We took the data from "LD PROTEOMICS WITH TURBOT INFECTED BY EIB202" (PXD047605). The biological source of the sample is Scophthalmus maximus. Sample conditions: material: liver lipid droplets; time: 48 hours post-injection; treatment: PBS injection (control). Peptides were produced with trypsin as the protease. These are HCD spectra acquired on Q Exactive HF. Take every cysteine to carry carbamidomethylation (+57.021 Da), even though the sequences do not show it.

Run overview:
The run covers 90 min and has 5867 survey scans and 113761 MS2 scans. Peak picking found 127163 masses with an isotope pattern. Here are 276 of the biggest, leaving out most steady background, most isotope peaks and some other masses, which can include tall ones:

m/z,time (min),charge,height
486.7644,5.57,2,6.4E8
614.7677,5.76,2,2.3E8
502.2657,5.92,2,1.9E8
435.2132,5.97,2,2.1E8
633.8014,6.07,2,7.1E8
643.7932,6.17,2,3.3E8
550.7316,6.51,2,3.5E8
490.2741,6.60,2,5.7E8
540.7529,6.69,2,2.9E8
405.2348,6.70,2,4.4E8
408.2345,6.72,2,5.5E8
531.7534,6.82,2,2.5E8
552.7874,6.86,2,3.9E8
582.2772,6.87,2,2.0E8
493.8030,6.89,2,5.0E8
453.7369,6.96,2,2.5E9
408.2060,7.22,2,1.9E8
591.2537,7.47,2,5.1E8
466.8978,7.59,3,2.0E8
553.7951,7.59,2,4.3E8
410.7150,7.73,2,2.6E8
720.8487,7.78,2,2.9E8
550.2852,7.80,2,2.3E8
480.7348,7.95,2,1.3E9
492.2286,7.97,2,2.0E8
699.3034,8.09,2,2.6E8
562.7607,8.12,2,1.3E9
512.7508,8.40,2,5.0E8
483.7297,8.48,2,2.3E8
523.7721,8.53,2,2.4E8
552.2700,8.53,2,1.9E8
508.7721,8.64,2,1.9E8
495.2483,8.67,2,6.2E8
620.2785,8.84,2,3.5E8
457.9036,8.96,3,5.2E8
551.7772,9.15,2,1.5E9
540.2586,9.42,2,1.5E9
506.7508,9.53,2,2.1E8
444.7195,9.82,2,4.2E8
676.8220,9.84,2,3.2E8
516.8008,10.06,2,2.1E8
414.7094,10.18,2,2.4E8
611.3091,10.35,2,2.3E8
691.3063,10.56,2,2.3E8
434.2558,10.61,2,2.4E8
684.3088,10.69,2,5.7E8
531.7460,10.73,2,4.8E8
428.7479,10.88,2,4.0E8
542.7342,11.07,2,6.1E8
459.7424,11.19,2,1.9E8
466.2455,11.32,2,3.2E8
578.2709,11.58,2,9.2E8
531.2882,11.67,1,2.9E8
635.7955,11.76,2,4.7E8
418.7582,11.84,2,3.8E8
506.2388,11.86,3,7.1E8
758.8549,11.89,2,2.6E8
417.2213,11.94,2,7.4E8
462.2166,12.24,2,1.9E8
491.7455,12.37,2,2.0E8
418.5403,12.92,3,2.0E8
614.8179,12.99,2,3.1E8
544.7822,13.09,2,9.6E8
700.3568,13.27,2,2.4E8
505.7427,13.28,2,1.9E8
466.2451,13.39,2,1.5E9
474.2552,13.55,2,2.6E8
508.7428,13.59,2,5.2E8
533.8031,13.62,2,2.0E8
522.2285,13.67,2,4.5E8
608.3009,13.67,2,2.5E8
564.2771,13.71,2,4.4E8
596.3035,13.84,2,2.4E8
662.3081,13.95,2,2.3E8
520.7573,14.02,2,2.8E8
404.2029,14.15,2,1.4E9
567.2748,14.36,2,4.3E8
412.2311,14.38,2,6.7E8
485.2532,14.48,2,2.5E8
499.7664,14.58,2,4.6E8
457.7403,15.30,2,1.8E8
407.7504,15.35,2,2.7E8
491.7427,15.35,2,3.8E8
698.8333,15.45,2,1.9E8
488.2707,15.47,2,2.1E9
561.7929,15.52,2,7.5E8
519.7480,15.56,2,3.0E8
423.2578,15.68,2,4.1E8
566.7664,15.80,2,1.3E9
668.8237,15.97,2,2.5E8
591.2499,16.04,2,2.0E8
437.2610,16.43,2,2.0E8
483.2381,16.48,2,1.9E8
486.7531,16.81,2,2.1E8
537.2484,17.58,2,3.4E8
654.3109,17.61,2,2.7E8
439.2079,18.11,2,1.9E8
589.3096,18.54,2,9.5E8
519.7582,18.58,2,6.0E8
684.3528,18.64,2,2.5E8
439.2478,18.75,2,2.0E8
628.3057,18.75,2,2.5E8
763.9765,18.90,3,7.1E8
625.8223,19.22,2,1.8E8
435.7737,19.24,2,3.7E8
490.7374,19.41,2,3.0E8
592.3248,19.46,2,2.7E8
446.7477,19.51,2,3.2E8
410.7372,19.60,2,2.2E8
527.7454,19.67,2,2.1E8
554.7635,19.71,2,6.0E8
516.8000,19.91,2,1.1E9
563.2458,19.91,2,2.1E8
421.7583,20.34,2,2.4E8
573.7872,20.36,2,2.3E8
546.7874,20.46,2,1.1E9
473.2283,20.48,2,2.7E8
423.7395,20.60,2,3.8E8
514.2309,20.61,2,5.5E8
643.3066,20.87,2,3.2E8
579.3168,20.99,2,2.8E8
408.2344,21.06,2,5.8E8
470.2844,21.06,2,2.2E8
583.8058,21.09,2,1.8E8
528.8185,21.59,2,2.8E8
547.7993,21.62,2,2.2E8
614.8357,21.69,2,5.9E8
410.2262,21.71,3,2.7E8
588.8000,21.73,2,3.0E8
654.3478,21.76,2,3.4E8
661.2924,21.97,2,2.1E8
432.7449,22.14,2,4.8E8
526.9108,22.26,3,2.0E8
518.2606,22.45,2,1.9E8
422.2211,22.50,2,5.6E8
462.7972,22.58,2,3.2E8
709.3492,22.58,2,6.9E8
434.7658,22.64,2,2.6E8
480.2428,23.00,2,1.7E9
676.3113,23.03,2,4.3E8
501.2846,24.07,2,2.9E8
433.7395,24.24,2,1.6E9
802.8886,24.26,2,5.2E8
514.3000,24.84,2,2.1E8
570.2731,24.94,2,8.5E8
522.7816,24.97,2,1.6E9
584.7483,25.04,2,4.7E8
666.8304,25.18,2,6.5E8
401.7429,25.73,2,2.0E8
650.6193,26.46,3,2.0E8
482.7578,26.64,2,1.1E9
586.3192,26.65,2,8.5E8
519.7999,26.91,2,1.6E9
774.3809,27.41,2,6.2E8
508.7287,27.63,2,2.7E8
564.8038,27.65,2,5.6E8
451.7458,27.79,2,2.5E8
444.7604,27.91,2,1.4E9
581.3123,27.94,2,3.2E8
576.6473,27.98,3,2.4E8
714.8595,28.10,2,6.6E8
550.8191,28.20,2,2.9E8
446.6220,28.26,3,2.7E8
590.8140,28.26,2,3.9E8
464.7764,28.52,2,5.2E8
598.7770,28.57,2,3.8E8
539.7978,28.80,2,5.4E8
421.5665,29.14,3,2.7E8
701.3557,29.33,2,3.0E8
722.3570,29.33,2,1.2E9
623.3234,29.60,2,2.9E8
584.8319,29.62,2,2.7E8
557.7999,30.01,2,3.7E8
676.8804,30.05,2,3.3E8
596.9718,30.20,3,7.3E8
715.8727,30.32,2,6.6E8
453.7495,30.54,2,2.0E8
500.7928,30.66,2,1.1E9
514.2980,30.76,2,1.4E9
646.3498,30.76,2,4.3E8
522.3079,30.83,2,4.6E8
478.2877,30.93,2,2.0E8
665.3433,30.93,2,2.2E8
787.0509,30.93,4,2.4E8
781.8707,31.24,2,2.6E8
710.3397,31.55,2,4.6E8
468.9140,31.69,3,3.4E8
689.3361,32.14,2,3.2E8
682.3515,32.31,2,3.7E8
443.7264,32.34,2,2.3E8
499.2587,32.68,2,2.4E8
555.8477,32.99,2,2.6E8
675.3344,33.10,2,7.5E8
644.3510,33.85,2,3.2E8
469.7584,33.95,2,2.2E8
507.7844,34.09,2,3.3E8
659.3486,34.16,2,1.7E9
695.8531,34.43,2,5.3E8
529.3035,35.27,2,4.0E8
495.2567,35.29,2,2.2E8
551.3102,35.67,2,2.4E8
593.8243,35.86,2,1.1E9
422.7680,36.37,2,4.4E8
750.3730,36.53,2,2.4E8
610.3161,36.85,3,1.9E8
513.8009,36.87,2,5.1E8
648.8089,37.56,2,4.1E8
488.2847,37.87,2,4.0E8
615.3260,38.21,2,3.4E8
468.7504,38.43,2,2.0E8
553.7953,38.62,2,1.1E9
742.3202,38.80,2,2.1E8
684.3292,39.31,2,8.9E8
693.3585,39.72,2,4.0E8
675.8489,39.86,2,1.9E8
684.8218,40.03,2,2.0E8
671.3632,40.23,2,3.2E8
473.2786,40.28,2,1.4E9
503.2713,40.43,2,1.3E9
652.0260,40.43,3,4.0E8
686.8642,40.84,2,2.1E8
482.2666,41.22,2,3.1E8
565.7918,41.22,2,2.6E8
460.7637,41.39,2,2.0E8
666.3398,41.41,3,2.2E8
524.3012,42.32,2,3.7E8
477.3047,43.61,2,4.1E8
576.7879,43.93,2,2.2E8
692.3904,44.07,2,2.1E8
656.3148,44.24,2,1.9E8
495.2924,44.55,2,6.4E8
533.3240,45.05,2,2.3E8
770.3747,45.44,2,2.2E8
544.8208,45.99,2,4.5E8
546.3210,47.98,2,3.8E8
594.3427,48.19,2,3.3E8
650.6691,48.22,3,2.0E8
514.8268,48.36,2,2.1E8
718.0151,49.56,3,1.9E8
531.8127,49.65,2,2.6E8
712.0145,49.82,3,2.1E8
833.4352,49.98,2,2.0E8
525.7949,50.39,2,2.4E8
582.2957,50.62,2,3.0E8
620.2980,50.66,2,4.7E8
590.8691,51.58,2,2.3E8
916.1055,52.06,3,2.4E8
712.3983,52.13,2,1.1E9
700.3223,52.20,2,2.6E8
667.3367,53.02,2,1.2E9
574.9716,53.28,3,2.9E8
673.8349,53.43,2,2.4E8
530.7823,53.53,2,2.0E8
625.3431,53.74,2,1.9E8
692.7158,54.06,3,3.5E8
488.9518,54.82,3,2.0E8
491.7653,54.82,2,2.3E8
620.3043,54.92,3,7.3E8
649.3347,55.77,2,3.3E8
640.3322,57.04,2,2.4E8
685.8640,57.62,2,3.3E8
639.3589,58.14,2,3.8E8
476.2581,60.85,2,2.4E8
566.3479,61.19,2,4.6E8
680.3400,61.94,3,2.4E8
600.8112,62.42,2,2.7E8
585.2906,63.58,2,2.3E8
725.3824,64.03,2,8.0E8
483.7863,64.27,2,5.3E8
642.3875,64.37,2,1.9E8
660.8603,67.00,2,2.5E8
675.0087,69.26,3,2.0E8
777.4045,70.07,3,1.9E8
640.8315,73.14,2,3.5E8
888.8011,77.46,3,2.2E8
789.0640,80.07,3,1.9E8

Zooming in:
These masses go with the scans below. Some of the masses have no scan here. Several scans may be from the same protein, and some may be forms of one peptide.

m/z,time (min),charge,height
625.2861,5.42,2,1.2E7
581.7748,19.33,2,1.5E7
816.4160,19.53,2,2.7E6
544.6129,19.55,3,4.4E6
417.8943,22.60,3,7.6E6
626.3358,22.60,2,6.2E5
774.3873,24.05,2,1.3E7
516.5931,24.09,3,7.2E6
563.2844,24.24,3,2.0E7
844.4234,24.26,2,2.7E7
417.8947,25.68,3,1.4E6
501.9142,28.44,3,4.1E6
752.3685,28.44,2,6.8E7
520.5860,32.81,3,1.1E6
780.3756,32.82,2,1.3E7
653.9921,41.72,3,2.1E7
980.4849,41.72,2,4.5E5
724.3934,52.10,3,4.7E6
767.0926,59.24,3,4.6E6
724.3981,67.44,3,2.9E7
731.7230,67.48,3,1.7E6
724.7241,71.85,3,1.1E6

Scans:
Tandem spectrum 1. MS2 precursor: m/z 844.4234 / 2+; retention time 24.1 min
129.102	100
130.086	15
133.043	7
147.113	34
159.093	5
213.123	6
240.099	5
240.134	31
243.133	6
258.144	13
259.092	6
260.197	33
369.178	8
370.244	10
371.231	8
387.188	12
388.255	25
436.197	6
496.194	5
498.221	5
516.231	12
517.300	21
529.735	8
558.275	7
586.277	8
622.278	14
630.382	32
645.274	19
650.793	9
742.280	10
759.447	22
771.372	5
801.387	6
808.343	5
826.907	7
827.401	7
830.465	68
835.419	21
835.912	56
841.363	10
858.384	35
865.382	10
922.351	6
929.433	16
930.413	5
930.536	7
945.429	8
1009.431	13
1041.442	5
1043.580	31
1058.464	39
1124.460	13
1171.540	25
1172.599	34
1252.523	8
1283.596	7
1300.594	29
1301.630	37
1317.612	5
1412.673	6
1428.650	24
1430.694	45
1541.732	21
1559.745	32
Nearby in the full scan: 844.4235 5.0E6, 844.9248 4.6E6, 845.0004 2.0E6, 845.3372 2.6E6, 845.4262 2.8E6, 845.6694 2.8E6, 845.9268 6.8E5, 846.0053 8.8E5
Matched peaks: y1 = 147.113, y2 = 260.197, y3 = 388.255, y4 = 517.300, y5 = 630.382, y7 = 830.465, y9 = 1043.580, y12 = 1430.694, y13 = 1559.745, b2 = 258.144, b3 = 387.188, b4 = 516.231, b5 = 645.274, b7 = 858.384, b9 = 1058.464, b9 2+ = 529.735, b10 = 1171.540, b10 2+ = 586.277, b11 = 1300.594, b11 2+ = 650.793, b12 = 1428.650, b13 = 1541.732, b13 2+ = 771.372, y1-H2O = 129.102, y1-NH3 = 130.086, y3-H2O = 370.244, y3-NH3 = 371.231, b2-H2O = 240.134, b3-H2O = 369.178, b4-H2O = 498.221, b7-NH3 = 841.363, b9-NH3 = 1041.442, p-H2O 2+ = 835.419, p-NH3 2+ = 835.912, int EL = 243.133, int EE = 259.092
Peptide: KEEEENVAELEQLK
ID confidence: 99%
Likely interfering peptide: DNDKYDGNCAQQDGSGWWM(+15.99)NR (3+), giving y3 = 436.197, y4 = 622.278, y6 = 865.382, b8 = 922.351, y8 = 1009.431, y9 = 1124.460, y10 = 1252.523

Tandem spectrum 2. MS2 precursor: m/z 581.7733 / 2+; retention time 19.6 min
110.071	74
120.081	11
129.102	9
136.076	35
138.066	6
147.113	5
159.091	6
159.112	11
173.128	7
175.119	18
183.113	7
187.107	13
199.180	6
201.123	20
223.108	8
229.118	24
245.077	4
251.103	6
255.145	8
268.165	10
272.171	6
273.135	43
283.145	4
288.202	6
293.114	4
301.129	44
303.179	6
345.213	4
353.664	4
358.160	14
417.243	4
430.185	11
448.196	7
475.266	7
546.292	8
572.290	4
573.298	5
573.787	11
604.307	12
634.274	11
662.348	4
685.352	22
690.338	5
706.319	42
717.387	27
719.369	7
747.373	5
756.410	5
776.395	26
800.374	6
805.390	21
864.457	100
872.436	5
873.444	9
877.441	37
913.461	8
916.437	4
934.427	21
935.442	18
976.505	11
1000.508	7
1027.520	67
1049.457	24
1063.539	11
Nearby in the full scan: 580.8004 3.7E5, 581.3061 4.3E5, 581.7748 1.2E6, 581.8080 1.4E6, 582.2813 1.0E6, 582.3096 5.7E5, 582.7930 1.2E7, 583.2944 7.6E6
Matched peaks: y1 = 175.119, y2 = 288.202, y3 = 417.243, y4 = 546.292, y5 = 706.319, y5 2+ = 353.664, y6 = 805.390, y7 = 934.427, y8 = 1049.457, b2 = 229.118, b3 = 358.160, a2 = 201.123
Peptide: LDEVCEELR
ID confidence: 99%
Likely interfering peptide: YSLDPENPTK (2+), giving y1 = 147.113, b2 = 251.103, y3 = 345.213, y6 = 685.352, y7 = 800.374, y8 = 913.461

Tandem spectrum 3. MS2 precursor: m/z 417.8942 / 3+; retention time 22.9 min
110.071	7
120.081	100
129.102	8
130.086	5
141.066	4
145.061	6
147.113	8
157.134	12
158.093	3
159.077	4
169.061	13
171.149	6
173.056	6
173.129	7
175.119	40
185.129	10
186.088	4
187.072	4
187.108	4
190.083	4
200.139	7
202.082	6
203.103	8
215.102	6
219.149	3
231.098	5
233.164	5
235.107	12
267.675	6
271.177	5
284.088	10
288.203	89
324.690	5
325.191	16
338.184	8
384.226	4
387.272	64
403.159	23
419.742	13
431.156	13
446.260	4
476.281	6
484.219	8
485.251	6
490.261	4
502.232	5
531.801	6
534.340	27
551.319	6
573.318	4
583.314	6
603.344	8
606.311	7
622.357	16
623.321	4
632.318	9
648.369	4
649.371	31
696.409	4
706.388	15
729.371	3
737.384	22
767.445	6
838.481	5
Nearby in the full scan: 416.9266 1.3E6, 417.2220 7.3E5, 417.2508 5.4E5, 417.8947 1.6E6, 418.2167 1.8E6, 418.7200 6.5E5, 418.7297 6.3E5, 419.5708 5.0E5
Matched peaks: y1 = 147.113, y4 = 446.260, y5 = 583.314, y6 = 696.409, y7 = 767.445, y7 2+ = 384.226, y8 = 838.481, y8 2+ = 419.742, y9 2+ = 476.281, b2 = 173.056, y1-H2O = 129.102, y1-NH3 = 130.086, y10-NH3 2+ = 531.801, b3-NH3 = 284.088, a2 = 145.061, imm. H = 110.071
Peptide: DGQLAALHGELK
ID confidence: 90%

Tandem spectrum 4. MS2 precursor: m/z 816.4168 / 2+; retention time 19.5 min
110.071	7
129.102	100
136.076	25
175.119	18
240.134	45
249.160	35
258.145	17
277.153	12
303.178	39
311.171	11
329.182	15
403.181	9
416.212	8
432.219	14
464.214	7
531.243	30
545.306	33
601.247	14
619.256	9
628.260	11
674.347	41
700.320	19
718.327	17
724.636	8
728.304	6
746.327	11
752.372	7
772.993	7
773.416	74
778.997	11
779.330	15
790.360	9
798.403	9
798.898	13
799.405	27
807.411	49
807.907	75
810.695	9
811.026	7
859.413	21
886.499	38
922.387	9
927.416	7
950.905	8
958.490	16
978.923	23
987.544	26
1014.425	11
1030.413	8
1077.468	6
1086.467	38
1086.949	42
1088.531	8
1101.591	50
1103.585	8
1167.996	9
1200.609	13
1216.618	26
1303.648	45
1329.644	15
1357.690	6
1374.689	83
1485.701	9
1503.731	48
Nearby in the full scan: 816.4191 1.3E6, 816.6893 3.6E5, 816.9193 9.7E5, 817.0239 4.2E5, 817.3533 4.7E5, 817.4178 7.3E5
Matched peaks: y1 = 175.119, y2 = 303.178, y3 = 432.219, y4 = 545.306, y5 = 674.347, y6 = 773.416, y7 = 886.499, y8 = 987.544, y9 = 1101.591, y10 = 1216.618, y11 = 1303.648, y12 = 1374.689, y13 = 1503.731, y13 2+ = 752.372, b2 = 258.145, b3 = 329.182, b4 = 416.212, b5 = 531.243, b7 = 746.327, b8 = 859.413, b9 = 958.490, b11 = 1200.609, b12 = 1329.644, y13-H2O = 1485.701, b2-H2O = 240.134, b3-H2O = 311.171, b6-NH3 = 628.260, p-H2O 2+ = 807.411, p-NH3 2+ = 807.907
Peptide: KEASDNTIVELEQR
ID confidence: 99%

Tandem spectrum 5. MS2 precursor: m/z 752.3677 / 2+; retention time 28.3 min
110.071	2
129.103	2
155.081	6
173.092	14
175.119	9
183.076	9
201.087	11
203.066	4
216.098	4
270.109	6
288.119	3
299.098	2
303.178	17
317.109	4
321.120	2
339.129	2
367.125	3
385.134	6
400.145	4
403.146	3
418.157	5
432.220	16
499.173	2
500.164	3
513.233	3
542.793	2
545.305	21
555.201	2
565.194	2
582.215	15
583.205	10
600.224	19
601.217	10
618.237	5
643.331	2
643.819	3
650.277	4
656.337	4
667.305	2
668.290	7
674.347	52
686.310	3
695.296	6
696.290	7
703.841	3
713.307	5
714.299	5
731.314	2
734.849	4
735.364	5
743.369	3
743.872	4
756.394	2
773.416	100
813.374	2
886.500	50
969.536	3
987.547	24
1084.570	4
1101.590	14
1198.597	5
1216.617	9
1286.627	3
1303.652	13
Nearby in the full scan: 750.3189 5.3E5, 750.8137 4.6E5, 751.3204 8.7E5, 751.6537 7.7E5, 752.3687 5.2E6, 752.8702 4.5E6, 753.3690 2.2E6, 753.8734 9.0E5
Compared with scan 4, this peptide measures about 128.10 Da lighter. Recurring here: scan 4's y4, y5, y6, y7, y8, y9, y10 and y11. Moved by the same mass: that scan's b3 to 201.087 (b2 here), b4 to 288.119 (b3 here), b5 to 403.146 (b4 here), b7 to 618.237 (b6 here), b8 to 731.314 (b7 here).
Matched peaks: y1 = 175.119, y2 = 303.178, y3 = 432.220, y4 = 545.305, y5 = 674.347, y6 = 773.416, y7 = 886.500, y8 = 987.547, y9 = 1101.590, y10 = 1216.617, y11 = 1303.652, b2 = 201.087, b3 = 288.119, b4 = 403.146, b6 = 618.237, b7 = 731.314, y5-H2O = 656.337, y6-NH3 = 756.394, y8-H2O = 969.536, y9-NH3 = 1084.570, y10-H2O = 1198.597, y11-NH3 = 1286.627, y11-NH3 2+ = 643.819, b2-H2O = 183.076, b3-H2O = 270.109, b4-H2O = 385.134, b5-NH3 = 500.164, b6-H2O = 600.224, b7-H2O = 713.307, b7-NH3 = 714.299, a2 = 173.092, p-H2O 2+ = 743.369, int SD = 203.066, int NT = 216.098, int SDN-H2O = 299.098, int SDN = 317.109, int SDNT = 418.157, p-H2O 2+ M+1 = 743.872
Peptide: EASDNTIVELEQR
ID confidence: 99%

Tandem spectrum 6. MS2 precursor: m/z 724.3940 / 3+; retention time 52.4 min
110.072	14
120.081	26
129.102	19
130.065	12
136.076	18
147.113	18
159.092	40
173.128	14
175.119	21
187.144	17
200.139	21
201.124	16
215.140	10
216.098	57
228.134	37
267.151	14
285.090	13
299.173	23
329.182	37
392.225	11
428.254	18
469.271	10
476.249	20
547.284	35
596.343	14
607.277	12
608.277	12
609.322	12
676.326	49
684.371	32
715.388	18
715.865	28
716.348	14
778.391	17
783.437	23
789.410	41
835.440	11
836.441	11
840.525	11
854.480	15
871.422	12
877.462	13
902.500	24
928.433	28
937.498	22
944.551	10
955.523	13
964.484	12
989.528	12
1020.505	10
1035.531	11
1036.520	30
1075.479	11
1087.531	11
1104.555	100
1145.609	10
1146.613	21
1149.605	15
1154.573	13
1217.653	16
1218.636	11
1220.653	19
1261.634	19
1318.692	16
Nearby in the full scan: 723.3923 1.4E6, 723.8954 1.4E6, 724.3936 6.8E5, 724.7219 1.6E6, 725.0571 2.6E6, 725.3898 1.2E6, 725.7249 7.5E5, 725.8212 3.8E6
Matched peaks: y1 = 147.113, y4 = 476.249, y5 = 547.284, y6 = 676.326, y7 = 789.410, y8 = 902.500, y9 = 989.528, b2 = 216.098, b3 = 329.182, b4 = 428.254, b6 = 684.371, b7 = 783.437, b8 = 854.480, b9 = 955.523, y1-H2O = 129.102, int QVA = 299.173
Peptide: SQLVQQVATINSLLEASQNK
ID confidence: 99%

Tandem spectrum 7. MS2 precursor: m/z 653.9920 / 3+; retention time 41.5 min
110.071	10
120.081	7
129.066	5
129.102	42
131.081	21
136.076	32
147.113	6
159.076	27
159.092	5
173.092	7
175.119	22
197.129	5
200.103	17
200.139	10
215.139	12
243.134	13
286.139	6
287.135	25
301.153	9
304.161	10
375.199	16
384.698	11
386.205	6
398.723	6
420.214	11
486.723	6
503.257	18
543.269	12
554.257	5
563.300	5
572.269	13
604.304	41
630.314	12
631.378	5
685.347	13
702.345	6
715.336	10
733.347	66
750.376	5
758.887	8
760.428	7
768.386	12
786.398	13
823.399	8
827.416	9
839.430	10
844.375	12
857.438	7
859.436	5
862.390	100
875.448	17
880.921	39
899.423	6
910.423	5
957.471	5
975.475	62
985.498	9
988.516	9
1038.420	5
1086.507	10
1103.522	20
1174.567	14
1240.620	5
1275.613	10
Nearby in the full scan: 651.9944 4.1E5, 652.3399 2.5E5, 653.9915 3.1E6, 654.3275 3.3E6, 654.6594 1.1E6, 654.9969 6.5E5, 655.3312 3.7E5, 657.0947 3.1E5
Matched peaks: y1 = 175.119, y2 = 304.161, y3 = 375.199, y4 = 503.257, y5 = 604.304, y6 = 733.347, y7 = 862.390, y8 = 975.475, y10 = 1174.567, y11 = 1275.613, b2 = 159.076, b3 = 287.135, b4 = 386.205, b6 = 572.269, b7 = 685.347, b8 = 786.398, b9 = 857.438, b10 = 985.498, y6-H2O = 715.336, y7-H2O = 844.375, y8-H2O = 957.471, y9-NH3 = 1086.507, y9-H2O 2+ = 543.269, b6-H2O = 554.257, b8-H2O = 768.386, b9-H2O = 839.430, a2 = 131.081, int TA = 173.092, int LT-H2O = 197.129, int AQ = 200.103, int LT = 215.139, int LE = 243.134, int VDA = 286.139, int TAQ = 301.153
Peptide: SAQVDALTAQLEETQAER
ID confidence: 99%

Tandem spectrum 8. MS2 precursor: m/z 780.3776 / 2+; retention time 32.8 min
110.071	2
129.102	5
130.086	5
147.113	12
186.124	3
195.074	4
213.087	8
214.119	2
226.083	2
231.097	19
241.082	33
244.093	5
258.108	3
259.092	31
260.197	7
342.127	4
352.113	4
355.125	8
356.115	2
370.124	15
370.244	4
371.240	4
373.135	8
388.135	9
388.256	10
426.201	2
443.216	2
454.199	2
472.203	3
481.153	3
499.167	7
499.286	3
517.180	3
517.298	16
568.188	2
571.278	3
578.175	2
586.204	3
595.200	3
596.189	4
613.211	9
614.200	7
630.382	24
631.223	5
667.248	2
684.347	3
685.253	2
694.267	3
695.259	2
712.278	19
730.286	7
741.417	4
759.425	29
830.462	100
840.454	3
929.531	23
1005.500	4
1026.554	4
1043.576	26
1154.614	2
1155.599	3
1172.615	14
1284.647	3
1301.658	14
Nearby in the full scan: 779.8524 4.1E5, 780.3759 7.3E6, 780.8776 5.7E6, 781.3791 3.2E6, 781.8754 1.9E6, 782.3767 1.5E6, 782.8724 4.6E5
Relative to scan 1, the neutral mass is about 128.09 Da lighter. The peaks in common include that scan's y1, y2, y3, y4, y5, y7 and y9. Moved by the same mass: that scan's b3 to 259.092 (b2 here), b4 to 388.135 (b3 here), b5 to 517.180 (b4 here), b7 to 730.286 (b6 here).
Matched peaks: y1 = 147.113, y2 = 260.197, y3 = 388.256, y4 = 517.298, y5 = 630.382, y6 = 759.425, y7 = 830.462, y8 = 929.531, y9 = 1043.576, y10 = 1172.615, y11 = 1301.658, b2 = 259.092, b3 = 388.135, b4 = 517.180, b5 = 631.223, b6 = 730.286, y1-H2O = 129.102, y1-NH3 = 130.086, y3-H2O = 370.244, y4-H2O = 499.286, y6-H2O = 741.417, y9-NH3 = 1026.554, y10-H2O = 1154.614, y10-NH3 = 1155.599, b2-H2O = 241.082, b3-H2O = 370.124, b4-H2O = 499.167, b5-H2O = 613.211, b5-NH3 = 614.200, b6-H2O = 712.278, a2 = 231.097, int NV-CO = 186.124, int NV = 214.119, int EN-H2O = 226.083, int EN = 244.093, int EQ = 258.108, int EEN-H2O = 355.125, int EEN = 373.135, int AELE = 443.216, int EENV = 472.203
Peptide: EEEENVAELEQLK
ID confidence: 99%

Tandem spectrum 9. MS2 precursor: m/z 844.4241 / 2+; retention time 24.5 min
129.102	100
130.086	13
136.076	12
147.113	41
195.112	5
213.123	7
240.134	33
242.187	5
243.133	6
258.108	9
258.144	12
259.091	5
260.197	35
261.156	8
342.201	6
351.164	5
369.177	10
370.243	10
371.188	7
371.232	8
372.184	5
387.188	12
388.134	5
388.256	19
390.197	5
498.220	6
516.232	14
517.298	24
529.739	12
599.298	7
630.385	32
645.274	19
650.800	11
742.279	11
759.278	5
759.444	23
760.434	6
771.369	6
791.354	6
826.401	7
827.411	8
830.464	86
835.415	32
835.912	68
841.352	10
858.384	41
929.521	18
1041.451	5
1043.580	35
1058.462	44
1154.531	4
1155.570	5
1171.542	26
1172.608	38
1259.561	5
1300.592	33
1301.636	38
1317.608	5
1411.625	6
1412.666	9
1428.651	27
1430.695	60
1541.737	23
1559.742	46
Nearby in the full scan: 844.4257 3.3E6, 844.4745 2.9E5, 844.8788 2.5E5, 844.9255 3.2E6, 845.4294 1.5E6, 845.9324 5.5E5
The same precursor as scan 1 and at about the same time. Shared peaks include that scan's y2, y3, y4, y5, y7, y9, y12 and y13.
Matched peaks: y1 = 147.113, y2 = 260.197, y3 = 388.256, y4 = 517.298, y5 = 630.385, y7 = 830.464, y8 = 929.521, y9 = 1043.580, y10 = 1172.608, y12 = 1430.695, y13 = 1559.742, b2 = 258.144, b3 = 387.188, b4 = 516.232, b5 = 645.274, b7 = 858.384, b9 = 1058.462, b9 2+ = 529.739, b10 = 1171.542, b11 = 1300.592, b11 2+ = 650.800, b12 = 1428.651, b13 = 1541.737, b13 2+ = 771.369, y1-H2O = 129.102, y1-NH3 = 130.086, y2-H2O = 242.187, y3-H2O = 370.243, y3-NH3 = 371.232, b2-H2O = 240.134, b3-H2O = 369.177, b4-H2O = 498.220, b6-NH3 = 742.279, b7-NH3 = 841.352, b9-NH3 = 1041.451, b10-NH3 = 1154.531, b12-NH3 = 1411.625, p-H2O 2+ = 835.415, p-NH3 2+ = 835.912, int EL = 243.133, int EQ = 258.108, int EE = 259.091, int EEE = 388.134
Peptide: KEEEENVAELEQLK
ID confidence: 99%

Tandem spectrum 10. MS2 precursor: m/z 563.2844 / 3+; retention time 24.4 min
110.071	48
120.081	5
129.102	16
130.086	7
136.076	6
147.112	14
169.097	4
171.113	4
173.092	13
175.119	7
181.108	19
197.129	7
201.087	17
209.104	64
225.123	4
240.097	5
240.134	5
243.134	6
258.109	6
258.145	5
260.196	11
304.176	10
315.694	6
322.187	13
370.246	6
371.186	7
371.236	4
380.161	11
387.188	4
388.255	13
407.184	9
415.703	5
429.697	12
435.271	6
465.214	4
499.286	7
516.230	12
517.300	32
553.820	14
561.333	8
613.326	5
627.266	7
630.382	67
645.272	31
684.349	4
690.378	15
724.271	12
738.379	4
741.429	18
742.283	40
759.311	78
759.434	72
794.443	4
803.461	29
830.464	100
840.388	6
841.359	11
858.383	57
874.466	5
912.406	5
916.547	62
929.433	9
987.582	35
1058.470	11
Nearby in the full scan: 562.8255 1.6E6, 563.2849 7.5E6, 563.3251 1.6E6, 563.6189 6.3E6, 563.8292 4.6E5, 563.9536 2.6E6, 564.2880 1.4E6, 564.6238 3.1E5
Same neutral mass as scan 1, in a different charge state and at about the same time. Shared peaks include that scan's b7, b9, y1, y2, y3, y4, y5 and y7.
Matched peaks: y1 = 147.112, y2 = 260.196, y3 = 388.255, y4 = 517.300, y5 = 630.382, y5 2+ = 315.694, y6 = 759.434, y7 = 830.464, b2 = 258.145, b3 = 387.188, b4 = 516.230, b5 = 645.272, b6 = 759.311, b6 2+ = 380.161, b7 = 858.383, b7 2+ = 429.697, b8 = 929.433, b8 2+ = 465.214, b9 = 1058.470, y1-H2O = 129.102, y1-NH3 = 130.086, y3-H2O = 370.246, y4-H2O = 499.286, b2-H2O = 240.134, b5-H2O = 627.266, b6-NH3 = 742.283, b7-NH3 = 841.359, b8-NH3 = 912.406, int VA = 171.113, int AE-CO = 173.092, int AE = 201.087, int EL-H2O = 225.123, int EQ-H2O = 240.097, int EL = 243.134, int EQ = 258.109
Peptide: KEEEENVAELEQLK
ID confidence: 99%
Likely interfering peptide: HALLETALTR (2+), giving y1 = 175.119, b2 = 209.104, b3 = 322.187, b4 = 435.271, y5 = 561.333, y6 = 690.378, y7 = 803.461, y8 = 916.547, y9 = 987.582

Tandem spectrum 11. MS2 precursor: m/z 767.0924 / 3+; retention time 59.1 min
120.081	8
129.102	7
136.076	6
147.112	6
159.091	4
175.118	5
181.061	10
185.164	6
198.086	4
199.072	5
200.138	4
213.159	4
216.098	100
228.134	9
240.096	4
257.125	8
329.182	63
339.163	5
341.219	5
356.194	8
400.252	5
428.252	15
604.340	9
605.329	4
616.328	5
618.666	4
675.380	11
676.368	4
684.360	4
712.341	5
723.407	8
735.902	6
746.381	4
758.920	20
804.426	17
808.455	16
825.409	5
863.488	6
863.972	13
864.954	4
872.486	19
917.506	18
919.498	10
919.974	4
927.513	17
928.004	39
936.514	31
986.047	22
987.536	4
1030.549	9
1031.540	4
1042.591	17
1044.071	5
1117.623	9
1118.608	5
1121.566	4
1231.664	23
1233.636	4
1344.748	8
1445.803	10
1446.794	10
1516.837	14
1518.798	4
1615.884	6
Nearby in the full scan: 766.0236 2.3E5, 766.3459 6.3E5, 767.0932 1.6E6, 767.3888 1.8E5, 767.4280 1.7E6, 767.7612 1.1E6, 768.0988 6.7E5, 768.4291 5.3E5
Compared with scan 6, the neutral mass is about 128.10 Da heavier. The peaks in common include that scan's b2, b3, b4 and y1. Moved by the same mass: scan 6's y4 to 604.340 (y5 here), y5 to 675.380 (y6 here), y6 to 804.426 (y7 here), y7 to 917.506 (y8 here), y9 to 1117.623 (y10 here).
Matched peaks: y1 = 147.112, y5 = 604.340, y6 = 675.380, y7 = 804.426, y8 = 917.506, y10 = 1117.623, y11 = 1231.664, y12 = 1344.748, y13 = 1445.803, y13 2+ = 723.407, y14 = 1516.837, y14 2+ = 758.920, y15 2+ = 808.455, y16 2+ = 872.486, y17 2+ = 936.514, y18 2+ = 986.047, y19 2+ = 1042.591, b2 = 216.098, b3 = 329.182, b4 = 428.252, y1-H2O = 129.102, y16-NH3 2+ = 863.972, y17-H2O 2+ = 927.513, y17-NH3 2+ = 928.004, b2-H2O = 198.086, b2-NH3 = 199.072, int LV-CO = 185.164, int VQ-CO = 200.138, int LV = 213.159, int VQ = 228.134, int QQ = 257.125, int QLV = 341.219, int VQQ = 356.194, y13 M+1 = 1446.794
Peptide: SQLVQQVATINSLLEASQNKK
ID confidence: 99%

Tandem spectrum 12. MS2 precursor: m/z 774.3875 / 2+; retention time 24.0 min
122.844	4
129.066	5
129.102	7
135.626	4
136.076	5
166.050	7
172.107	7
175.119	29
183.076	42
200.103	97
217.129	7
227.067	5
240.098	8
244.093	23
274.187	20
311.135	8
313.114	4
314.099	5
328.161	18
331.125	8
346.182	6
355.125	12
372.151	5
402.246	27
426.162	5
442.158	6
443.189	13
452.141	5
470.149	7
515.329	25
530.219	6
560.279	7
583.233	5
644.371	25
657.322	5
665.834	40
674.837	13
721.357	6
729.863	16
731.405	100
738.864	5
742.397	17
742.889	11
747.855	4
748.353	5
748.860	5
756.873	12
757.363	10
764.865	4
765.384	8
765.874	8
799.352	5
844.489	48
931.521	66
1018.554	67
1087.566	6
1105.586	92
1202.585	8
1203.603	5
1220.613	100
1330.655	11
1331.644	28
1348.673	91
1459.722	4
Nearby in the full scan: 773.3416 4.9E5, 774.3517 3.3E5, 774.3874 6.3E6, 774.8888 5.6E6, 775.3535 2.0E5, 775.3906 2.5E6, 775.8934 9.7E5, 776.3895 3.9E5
Matched peaks: y1 = 175.119, y2 = 274.187, y3 = 402.246, y4 = 515.329, y5 = 644.371, y6 = 731.405, y7 = 844.489, y8 = 931.521, y9 = 1018.554, y10 = 1105.586, y11 = 1220.613, y12 = 1348.673, y12 2+ = 674.837, y13 2+ = 738.864, b2 = 200.103, b3 = 328.161, b4 = 443.189, b5 = 530.219, y10-H2O = 1087.566, y12-H2O = 1330.655, y12-NH3 = 1331.644, y12-H2O 2+ = 665.834, y13-H2O 2+ = 729.863, b2-NH3 = 183.076, b3-NH3 = 311.135, b4-NH3 = 426.162, b8-H2O = 799.352, a2 = 172.107, p-H2O 2+ = 765.384, p-NH3 2+ = 765.874, int QD = 244.093, int QDS-H2O = 313.114, int QDS = 331.125, int QQD = 372.151
Peptide: AQQDSSSLSELQVR
ID confidence: 99%

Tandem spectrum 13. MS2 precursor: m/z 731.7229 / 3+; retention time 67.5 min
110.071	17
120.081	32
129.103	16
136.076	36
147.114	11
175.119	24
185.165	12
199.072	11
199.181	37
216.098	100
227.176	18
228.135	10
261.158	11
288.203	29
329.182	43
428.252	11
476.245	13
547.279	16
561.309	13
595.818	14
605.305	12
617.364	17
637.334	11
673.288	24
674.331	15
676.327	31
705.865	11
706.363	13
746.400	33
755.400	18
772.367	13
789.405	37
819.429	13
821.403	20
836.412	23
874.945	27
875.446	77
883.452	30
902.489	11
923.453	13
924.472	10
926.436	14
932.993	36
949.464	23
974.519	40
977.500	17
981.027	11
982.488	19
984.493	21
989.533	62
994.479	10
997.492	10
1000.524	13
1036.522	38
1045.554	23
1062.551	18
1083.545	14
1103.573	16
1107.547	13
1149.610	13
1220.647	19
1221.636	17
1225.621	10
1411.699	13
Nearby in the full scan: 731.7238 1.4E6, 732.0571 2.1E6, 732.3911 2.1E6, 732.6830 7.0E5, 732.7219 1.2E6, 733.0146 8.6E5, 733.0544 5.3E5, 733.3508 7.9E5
Matched peaks: nothing assigned
Peptide: no reliable match

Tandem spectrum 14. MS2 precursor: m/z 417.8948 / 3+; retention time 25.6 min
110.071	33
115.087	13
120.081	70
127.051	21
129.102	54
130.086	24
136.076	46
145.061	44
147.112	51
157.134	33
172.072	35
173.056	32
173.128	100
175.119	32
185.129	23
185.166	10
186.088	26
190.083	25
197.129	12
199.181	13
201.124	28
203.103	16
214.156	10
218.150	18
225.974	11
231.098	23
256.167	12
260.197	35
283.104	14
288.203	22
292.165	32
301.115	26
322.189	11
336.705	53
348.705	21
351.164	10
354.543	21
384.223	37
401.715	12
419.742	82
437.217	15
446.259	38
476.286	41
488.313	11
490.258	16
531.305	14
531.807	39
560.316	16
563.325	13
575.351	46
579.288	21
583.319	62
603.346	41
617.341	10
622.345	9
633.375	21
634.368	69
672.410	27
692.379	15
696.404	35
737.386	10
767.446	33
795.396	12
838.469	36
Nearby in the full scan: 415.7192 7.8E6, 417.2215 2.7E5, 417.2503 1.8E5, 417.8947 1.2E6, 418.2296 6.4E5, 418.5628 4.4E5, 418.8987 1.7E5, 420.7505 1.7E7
Same precursor as scan 3, but 3 min later. The peaks in common include that scan's y4, y5, y6, y7, y7 2+, y8, y8 2+ and y9 2+.
Matched peaks: y1 = 147.112, y2 = 260.197, y4 = 446.259, y5 = 583.319, y5 2+ = 292.165, y6 = 696.404, y6 2+ = 348.705, y7 = 767.446, y7 2+ = 384.223, y8 = 838.469, y8 2+ = 419.742, y9 2+ = 476.286, b2 = 173.056, b3 = 301.115, y1-H2O = 129.102, y1-NH3 = 130.086, y10-H2O 2+ = 531.305, y10-NH3 2+ = 531.807, y11-NH3 2+ = 560.316, b3-H2O = 283.104, a2 = 145.061, int LA-CO = 157.134, int LA = 185.129, int GQ = 186.088, int LAA = 256.167, int ALH = 322.189, int LHGE = 437.217, imm. H = 110.071
Peptide: DGQLAALHGELK
ID confidence: 99%

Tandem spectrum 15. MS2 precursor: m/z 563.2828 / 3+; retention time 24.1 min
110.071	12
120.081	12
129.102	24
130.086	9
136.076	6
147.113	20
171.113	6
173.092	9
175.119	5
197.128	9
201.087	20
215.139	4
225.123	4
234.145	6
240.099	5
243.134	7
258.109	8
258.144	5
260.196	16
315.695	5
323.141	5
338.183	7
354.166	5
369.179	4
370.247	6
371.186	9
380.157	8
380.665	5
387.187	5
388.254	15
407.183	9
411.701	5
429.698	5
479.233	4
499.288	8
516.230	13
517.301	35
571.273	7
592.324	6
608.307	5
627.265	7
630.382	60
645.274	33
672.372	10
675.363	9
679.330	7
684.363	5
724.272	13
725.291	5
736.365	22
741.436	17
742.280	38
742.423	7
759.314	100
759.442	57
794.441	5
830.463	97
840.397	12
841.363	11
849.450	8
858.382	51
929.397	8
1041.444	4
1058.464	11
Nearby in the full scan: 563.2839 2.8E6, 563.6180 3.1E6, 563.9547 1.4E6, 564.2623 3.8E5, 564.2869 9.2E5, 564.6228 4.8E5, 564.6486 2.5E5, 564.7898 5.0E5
The same precursor as scan 10 and at about the same time. The peaks in common include scan 10's b9, y1, y2, y3, y4, y5, y5 2+ and y7.
Matched peaks: y1 = 147.113, y2 = 260.196, y3 = 388.254, y4 = 517.301, y5 = 630.382, y5 2+ = 315.695, y7 = 830.463, b2 = 258.144, b3 = 387.187, b4 = 516.230, b5 = 645.274, b5 2+ = 323.141, b6 = 759.314, b6 2+ = 380.157, b7 = 858.382, b7 2+ = 429.698, b9 = 1058.464, y1-H2O = 129.102, y1-NH3 = 130.086, y3-H2O = 370.247, y4-H2O = 499.288, b3-H2O = 369.179, b5-H2O = 627.265, b6-NH3 = 742.280, b7-NH3 = 841.363, b9-NH3 = 1041.444, int VA = 171.113, int AE-CO = 173.092, int AE = 201.087, int EL-CO = 215.139, int EL-H2O = 225.123, int EQ-H2O = 240.099, int EL = 243.134, int EQ = 258.109
Peptide: KEEEENVAELEQLK
ID confidence: 99%

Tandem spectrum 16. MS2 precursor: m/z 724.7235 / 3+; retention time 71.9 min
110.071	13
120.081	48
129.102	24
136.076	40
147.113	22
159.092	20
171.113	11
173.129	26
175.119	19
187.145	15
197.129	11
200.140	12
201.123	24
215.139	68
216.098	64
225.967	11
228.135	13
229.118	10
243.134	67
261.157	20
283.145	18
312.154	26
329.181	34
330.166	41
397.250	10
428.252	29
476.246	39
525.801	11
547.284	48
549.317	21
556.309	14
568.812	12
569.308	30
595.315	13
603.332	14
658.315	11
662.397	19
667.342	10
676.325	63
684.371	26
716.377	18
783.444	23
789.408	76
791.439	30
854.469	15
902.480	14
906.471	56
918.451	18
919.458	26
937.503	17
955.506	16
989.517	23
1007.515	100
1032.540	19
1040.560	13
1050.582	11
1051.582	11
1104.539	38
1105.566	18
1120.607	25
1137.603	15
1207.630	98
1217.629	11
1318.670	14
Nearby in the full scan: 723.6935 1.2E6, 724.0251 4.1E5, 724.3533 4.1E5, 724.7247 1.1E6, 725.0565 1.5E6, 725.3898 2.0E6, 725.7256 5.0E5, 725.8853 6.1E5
Relative to scan 6, the neutral mass is about 0.99 Da heavier. Recurring here: that scan's b9, y1, y4, y5, y6, y7, y8 and y9.
Matched peaks: y1 = 147.113, y2 = 261.157, y4 = 476.246, y5 = 547.284, y6 = 676.325, y7 = 789.408, y8 = 902.480, y9 = 989.517, y10 = 1104.539, y11 = 1217.629, y12 = 1318.670, b2 = 216.098, b3 = 329.181, b4 = 428.252, b5 = 556.309, b6 = 684.371, b7 = 783.444, b8 = 854.469, b9 = 955.506, y1-H2O = 129.102, y6-H2O = 658.315, b3-NH3 = 312.154, b6-NH3 = 667.342, b9-H2O = 937.503, b10-H2O = 1050.582, b10-NH3 = 1051.582, int TIN(+0.98) = 330.166
Peptide: SQLVQQVATIN(+0.98)SLLEASQNK
ID confidence: 99%

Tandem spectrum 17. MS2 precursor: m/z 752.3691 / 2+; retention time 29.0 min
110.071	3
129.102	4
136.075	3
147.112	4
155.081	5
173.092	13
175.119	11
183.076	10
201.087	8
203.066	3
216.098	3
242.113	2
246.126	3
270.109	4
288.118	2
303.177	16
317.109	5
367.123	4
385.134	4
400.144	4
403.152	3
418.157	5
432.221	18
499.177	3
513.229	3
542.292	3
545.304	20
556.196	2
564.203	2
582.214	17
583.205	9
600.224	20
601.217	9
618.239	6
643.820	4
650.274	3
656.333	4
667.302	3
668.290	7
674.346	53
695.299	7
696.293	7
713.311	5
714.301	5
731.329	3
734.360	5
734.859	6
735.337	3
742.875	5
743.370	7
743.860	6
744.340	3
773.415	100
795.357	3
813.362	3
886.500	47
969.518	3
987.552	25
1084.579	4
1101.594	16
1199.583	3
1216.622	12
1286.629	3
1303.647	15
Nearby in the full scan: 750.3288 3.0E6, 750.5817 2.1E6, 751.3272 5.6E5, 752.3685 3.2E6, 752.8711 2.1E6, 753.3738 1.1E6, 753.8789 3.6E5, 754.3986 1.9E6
Same precursor as scan 5. Shared peaks include that scan's y4, y5, y6, y7, y8, y9, y10 and y11.
Matched peaks: y1 = 175.119, y2 = 303.177, y3 = 432.221, y4 = 545.304, y5 = 674.346, y6 = 773.415, y7 = 886.500, y8 = 987.552, y9 = 1101.594, y10 = 1216.622, y11 = 1303.647, b2 = 201.087, b3 = 288.118, b4 = 403.152, b6 = 618.239, b7 = 731.329, y5-H2O = 656.333, y9-NH3 = 1084.579, y9-H2O 2+ = 542.292, y10-NH3 = 1199.583, y11-NH3 = 1286.629, y11-NH3 2+ = 643.820, b2-H2O = 183.076, b3-H2O = 270.109, b4-H2O = 385.134, b5-H2O = 499.177, b6-H2O = 600.224, b6-NH3 = 601.217, b7-H2O = 713.311, b7-NH3 = 714.301, b8-NH3 = 813.362, a2 = 173.092, p-H2O 2+ = 743.370, p-NH3 2+ = 743.860, int SD = 203.066, int NT = 216.098, int SDN = 317.109, int SDNT = 418.157
Peptide: EASDNTIVELEQR
ID confidence: 99%

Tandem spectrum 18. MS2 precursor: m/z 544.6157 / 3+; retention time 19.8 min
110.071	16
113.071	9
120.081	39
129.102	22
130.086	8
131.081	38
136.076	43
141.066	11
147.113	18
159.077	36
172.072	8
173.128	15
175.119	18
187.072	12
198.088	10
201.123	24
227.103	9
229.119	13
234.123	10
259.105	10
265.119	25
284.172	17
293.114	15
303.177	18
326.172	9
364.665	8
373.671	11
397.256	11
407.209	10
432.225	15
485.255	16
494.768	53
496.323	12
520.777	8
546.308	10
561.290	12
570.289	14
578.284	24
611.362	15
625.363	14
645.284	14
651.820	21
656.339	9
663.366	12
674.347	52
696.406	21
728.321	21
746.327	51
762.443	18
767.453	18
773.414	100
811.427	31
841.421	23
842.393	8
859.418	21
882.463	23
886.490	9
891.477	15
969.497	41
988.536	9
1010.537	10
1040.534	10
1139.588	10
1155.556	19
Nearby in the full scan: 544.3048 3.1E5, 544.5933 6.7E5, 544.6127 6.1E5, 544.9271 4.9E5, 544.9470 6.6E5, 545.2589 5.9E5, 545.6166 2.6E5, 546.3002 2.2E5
The same neutral mass as scan 4, at another charge and at about the same time. Recurring here: scan 4's b7, b8, y1, y2, y3, y5, y6 and y7.
Matched peaks: y1 = 175.119, y2 = 303.177, y3 = 432.225, y5 = 674.347, y6 = 773.414, y7 = 886.490, b6 = 645.284, b7 = 746.327, b7 2+ = 373.671, b8 = 859.418, y5-H2O = 656.339, b7-H2O = 728.321, b7-H2O 2+ = 364.665, b8-NH3 = 842.393
Peptide: KEASDNTIVELEQR
ID confidence: 99%

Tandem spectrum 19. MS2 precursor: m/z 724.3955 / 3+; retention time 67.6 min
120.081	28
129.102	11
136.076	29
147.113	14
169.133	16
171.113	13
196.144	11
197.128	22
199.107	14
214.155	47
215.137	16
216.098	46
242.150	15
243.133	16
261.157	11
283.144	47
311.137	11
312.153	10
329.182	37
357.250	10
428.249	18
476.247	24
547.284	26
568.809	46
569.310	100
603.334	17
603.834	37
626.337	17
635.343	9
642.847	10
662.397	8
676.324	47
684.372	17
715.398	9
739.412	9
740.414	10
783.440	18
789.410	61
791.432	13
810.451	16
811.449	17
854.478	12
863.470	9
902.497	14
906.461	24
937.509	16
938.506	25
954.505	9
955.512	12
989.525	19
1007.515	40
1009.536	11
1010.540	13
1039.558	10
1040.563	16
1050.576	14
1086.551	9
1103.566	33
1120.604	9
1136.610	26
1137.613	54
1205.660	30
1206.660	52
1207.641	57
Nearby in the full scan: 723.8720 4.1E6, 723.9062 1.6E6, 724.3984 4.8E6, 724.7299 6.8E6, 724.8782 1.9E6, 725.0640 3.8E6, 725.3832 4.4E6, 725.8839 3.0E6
Same precursor as scan 6, but 15 min later. Recurring here: that scan's b9, y1, y4, y5, y6, y7, y8 and y9.
Matched peaks: y1 = 147.113, y2 = 261.157, y4 = 476.247, y5 = 547.284, y6 = 676.324, y7 = 789.410, y8 = 902.497, y9 = 989.525, y10 = 1103.566, b2 = 216.098, b3 = 329.182, b4 = 428.249, b6 = 684.372, b7 = 783.440, b8 = 854.478, b9 = 955.512, y1-H2O = 129.102, y10-NH3 = 1086.551, y16-H2O 2+ = 863.470, b3-NH3 = 312.153, b9-H2O = 937.509, b9-NH3 = 938.506
Peptide: SQLVQQVATINSLLEASQNK
ID confidence: 99%

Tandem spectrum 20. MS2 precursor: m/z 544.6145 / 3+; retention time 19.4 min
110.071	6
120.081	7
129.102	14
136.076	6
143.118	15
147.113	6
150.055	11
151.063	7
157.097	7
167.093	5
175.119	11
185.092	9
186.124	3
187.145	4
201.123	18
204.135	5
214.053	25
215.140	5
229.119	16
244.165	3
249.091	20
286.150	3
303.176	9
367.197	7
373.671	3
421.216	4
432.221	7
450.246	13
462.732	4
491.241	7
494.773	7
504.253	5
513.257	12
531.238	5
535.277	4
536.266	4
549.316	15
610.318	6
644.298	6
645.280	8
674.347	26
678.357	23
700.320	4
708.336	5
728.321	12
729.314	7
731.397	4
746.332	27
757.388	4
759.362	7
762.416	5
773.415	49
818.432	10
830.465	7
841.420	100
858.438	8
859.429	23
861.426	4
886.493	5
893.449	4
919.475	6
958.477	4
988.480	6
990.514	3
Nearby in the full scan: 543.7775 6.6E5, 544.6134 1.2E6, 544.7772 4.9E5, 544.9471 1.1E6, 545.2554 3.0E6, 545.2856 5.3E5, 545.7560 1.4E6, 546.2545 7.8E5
The same neutral mass as scan 4, in a different charge state and at about the same time. Shared peaks include scan 4's b8, b9, y1, y2, y3, y5, y6 and y7.
Matched peaks: y1 = 175.119, y2 = 303.176, y3 = 432.221, y5 = 674.347, y6 = 773.415, y7 = 886.493, b5 = 531.238, b6 = 645.280, b7 = 746.332, b7 2+ = 373.671, b8 = 859.429, b9 = 958.477, y2-NH3 = 286.150, b7-H2O = 728.321, b7-NH3 = 729.314, b8-H2O = 841.420, int TI-CO = 187.145, int VE-CO = 201.123, int TI = 215.140, int VE = 229.119
Peptide: KEASDNTIVELEQR
ID confidence: 99%

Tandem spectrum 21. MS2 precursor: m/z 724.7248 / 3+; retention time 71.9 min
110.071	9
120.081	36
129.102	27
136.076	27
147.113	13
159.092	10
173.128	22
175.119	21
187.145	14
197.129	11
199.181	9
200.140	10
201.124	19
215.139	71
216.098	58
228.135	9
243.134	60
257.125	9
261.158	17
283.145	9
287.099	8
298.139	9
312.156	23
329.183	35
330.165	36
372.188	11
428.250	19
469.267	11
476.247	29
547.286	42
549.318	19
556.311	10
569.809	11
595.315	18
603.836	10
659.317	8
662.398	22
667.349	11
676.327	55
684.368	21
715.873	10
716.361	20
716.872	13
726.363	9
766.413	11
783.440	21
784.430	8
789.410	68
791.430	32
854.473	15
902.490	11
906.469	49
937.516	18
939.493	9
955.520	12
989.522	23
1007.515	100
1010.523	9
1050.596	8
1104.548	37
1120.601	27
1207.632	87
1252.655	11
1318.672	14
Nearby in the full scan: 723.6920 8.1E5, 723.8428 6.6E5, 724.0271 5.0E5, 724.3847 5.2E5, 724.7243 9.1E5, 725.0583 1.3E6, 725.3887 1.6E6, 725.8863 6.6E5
Same precursor as scan 16 and at about the same time. Recurring here: scan 16's y4, y5, y6, y7, y8, y9, y10 and y12.
Matched peaks: y1 = 147.113, y2 = 261.158, y4 = 476.247, y5 = 547.286, y6 = 676.327, y7 = 789.410, y8 = 902.490, y9 = 989.522, y10 = 1104.548, y12 = 1318.672, b2 = 216.098, b3 = 329.183, b4 = 428.250, b5 = 556.311, b6 = 684.368, b7 = 783.440, b8 = 854.473, b9 = 955.520, y1-H2O = 129.102, y3-NH3 = 372.188, b3-NH3 = 312.156, b6-NH3 = 667.349, b7-NH3 = 766.413, b9-H2O = 937.516, b10-H2O = 1050.596, b12-H2O = 1252.655, int TIN(+0.98) = 330.165
Peptide: SQLVQQVATIN(+0.98)SLLEASQNK
ID confidence: 99%

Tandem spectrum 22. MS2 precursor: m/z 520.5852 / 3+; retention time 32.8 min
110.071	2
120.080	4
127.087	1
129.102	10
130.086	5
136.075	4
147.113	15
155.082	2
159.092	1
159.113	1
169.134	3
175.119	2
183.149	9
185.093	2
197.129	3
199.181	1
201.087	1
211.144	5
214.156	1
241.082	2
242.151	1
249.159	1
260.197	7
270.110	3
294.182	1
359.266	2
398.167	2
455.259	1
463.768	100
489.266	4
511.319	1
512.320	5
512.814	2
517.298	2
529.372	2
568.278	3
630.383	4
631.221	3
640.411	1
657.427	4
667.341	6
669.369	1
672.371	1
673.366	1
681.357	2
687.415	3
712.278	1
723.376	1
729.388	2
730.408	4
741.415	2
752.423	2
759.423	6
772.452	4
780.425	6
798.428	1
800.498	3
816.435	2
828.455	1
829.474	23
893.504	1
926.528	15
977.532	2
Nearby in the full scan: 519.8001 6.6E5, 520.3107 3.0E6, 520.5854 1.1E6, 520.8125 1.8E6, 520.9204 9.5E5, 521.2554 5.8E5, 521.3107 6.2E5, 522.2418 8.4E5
The same neutral mass as scan 8, in a different charge state and at about the same time. Recurring here: that scan's b5, y1, y2, y4, y5 and y6.
Matched peaks: y1 = 147.113, y2 = 260.197, y4 = 517.298, y5 = 630.383, y6 = 759.423, b5 = 631.221, y1-H2O = 129.102, y1-NH3 = 130.086, y6-H2O = 741.415, b2-H2O = 241.082, b6-H2O = 712.278
Peptide: EEEENVAELEQLK
ID confidence: 90%
Likely interfering peptide: LPGDQGLVLK (2+), giving b2 = 211.144, y3 = 359.266, y5 = 529.372, y6 = 657.427, b7 = 681.357, y7 = 772.452, b8 = 780.425, y8 = 829.474, b9 = 893.504, y9 = 926.528

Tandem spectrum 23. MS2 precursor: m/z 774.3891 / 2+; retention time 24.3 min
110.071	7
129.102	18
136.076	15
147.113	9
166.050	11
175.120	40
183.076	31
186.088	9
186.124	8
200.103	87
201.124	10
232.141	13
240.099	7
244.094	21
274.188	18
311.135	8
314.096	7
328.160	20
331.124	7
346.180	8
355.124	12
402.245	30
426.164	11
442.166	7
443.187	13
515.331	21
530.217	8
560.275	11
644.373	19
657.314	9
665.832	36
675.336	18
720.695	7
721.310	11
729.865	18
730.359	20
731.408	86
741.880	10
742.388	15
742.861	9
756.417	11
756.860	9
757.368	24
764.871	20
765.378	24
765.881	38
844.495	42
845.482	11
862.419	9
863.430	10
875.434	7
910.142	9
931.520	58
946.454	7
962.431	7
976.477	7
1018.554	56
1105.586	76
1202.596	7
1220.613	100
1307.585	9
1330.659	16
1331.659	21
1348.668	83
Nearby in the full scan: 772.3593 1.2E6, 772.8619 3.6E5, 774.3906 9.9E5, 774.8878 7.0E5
Same precursor as scan 12 and at about the same time. Recurring here: scan 12's y5, y6, y7, y8, y9, y10, y11 and y12.
Matched peaks: y1 = 175.120, y2 = 274.188, y3 = 402.245, y4 = 515.331, y5 = 644.373, y6 = 731.408, y7 = 844.495, y8 = 931.520, y9 = 1018.554, y10 = 1105.586, y11 = 1220.613, y12 = 1348.668, b2 = 200.103, b3 = 328.160, b4 = 443.187, b5 = 530.217, y11-H2O = 1202.596, y12-H2O = 1330.659, y12-NH3 = 1331.659, y12-H2O 2+ = 665.832, y13-H2O 2+ = 729.865, y13-NH3 2+ = 730.359, b2-NH3 = 183.076, b3-NH3 = 311.135, b4-NH3 = 426.164, p-H2O 2+ = 765.378, p-NH3 2+ = 765.881, int SL = 201.124, int QD = 244.094, int QDS = 331.124
Peptide: AQQDSSSLSELQVR
ID confidence: 99%

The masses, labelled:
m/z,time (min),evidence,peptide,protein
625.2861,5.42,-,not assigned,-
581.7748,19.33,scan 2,LDEVCEELR,rrbp1a
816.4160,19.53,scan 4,KEASDNTIVELEQR,rrbp1a
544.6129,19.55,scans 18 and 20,KEASDNTIVELEQR,rrbp1a
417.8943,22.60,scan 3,DGQLAALHGELK,rrbp1a
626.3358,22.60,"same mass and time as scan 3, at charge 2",DGQLAALHGELK,rrbp1a
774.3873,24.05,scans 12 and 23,AQQDSSSLSELQVR,rrbp1a
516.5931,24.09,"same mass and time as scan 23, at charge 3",AQQDSSSLSELQVR,rrbp1a
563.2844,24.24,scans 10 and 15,KEEEENVAELEQLK,rrbp1a
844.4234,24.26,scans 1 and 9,KEEEENVAELEQLK,rrbp1a
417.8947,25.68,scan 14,DGQLAALHGELK,rrbp1a
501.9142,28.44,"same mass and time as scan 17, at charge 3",EASDNTIVELEQR,rrbp1a
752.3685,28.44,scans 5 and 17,EASDNTIVELEQR,rrbp1a
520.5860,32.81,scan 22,EEEENVAELEQLK,rrbp1a
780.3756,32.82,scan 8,EEEENVAELEQLK,rrbp1a
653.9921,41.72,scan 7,SAQVDALTAQLEETQAER,rrbp1a
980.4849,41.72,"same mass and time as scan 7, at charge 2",SAQVDALTAQLEETQAER,rrbp1a
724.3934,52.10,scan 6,SQLVQQVATINSLLEASQNK,rrbp1a
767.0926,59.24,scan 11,SQLVQQVATINSLLEASQNKK,rrbp1a
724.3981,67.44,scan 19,SQLVQQVATINSLLEASQNK,rrbp1a
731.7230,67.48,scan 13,not assigned,-
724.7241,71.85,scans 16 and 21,SQLVQQVATIN(+0.98)SLLEASQNK,rrbp1a

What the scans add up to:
- Scans 1, 2, 3, 4, 5, 6, 7, 8, 9, 10, 11, 12, 14, 15, 16, 17, 18, 19, 20, 21, 22 and 23: 10 peptides of Ribosome binding protein 1a (rrbp1a, A0A8D3AB82). These scans cover residues 597-605, 621-634, 646-697, 704-715 and 721-734 of its 1144 residues.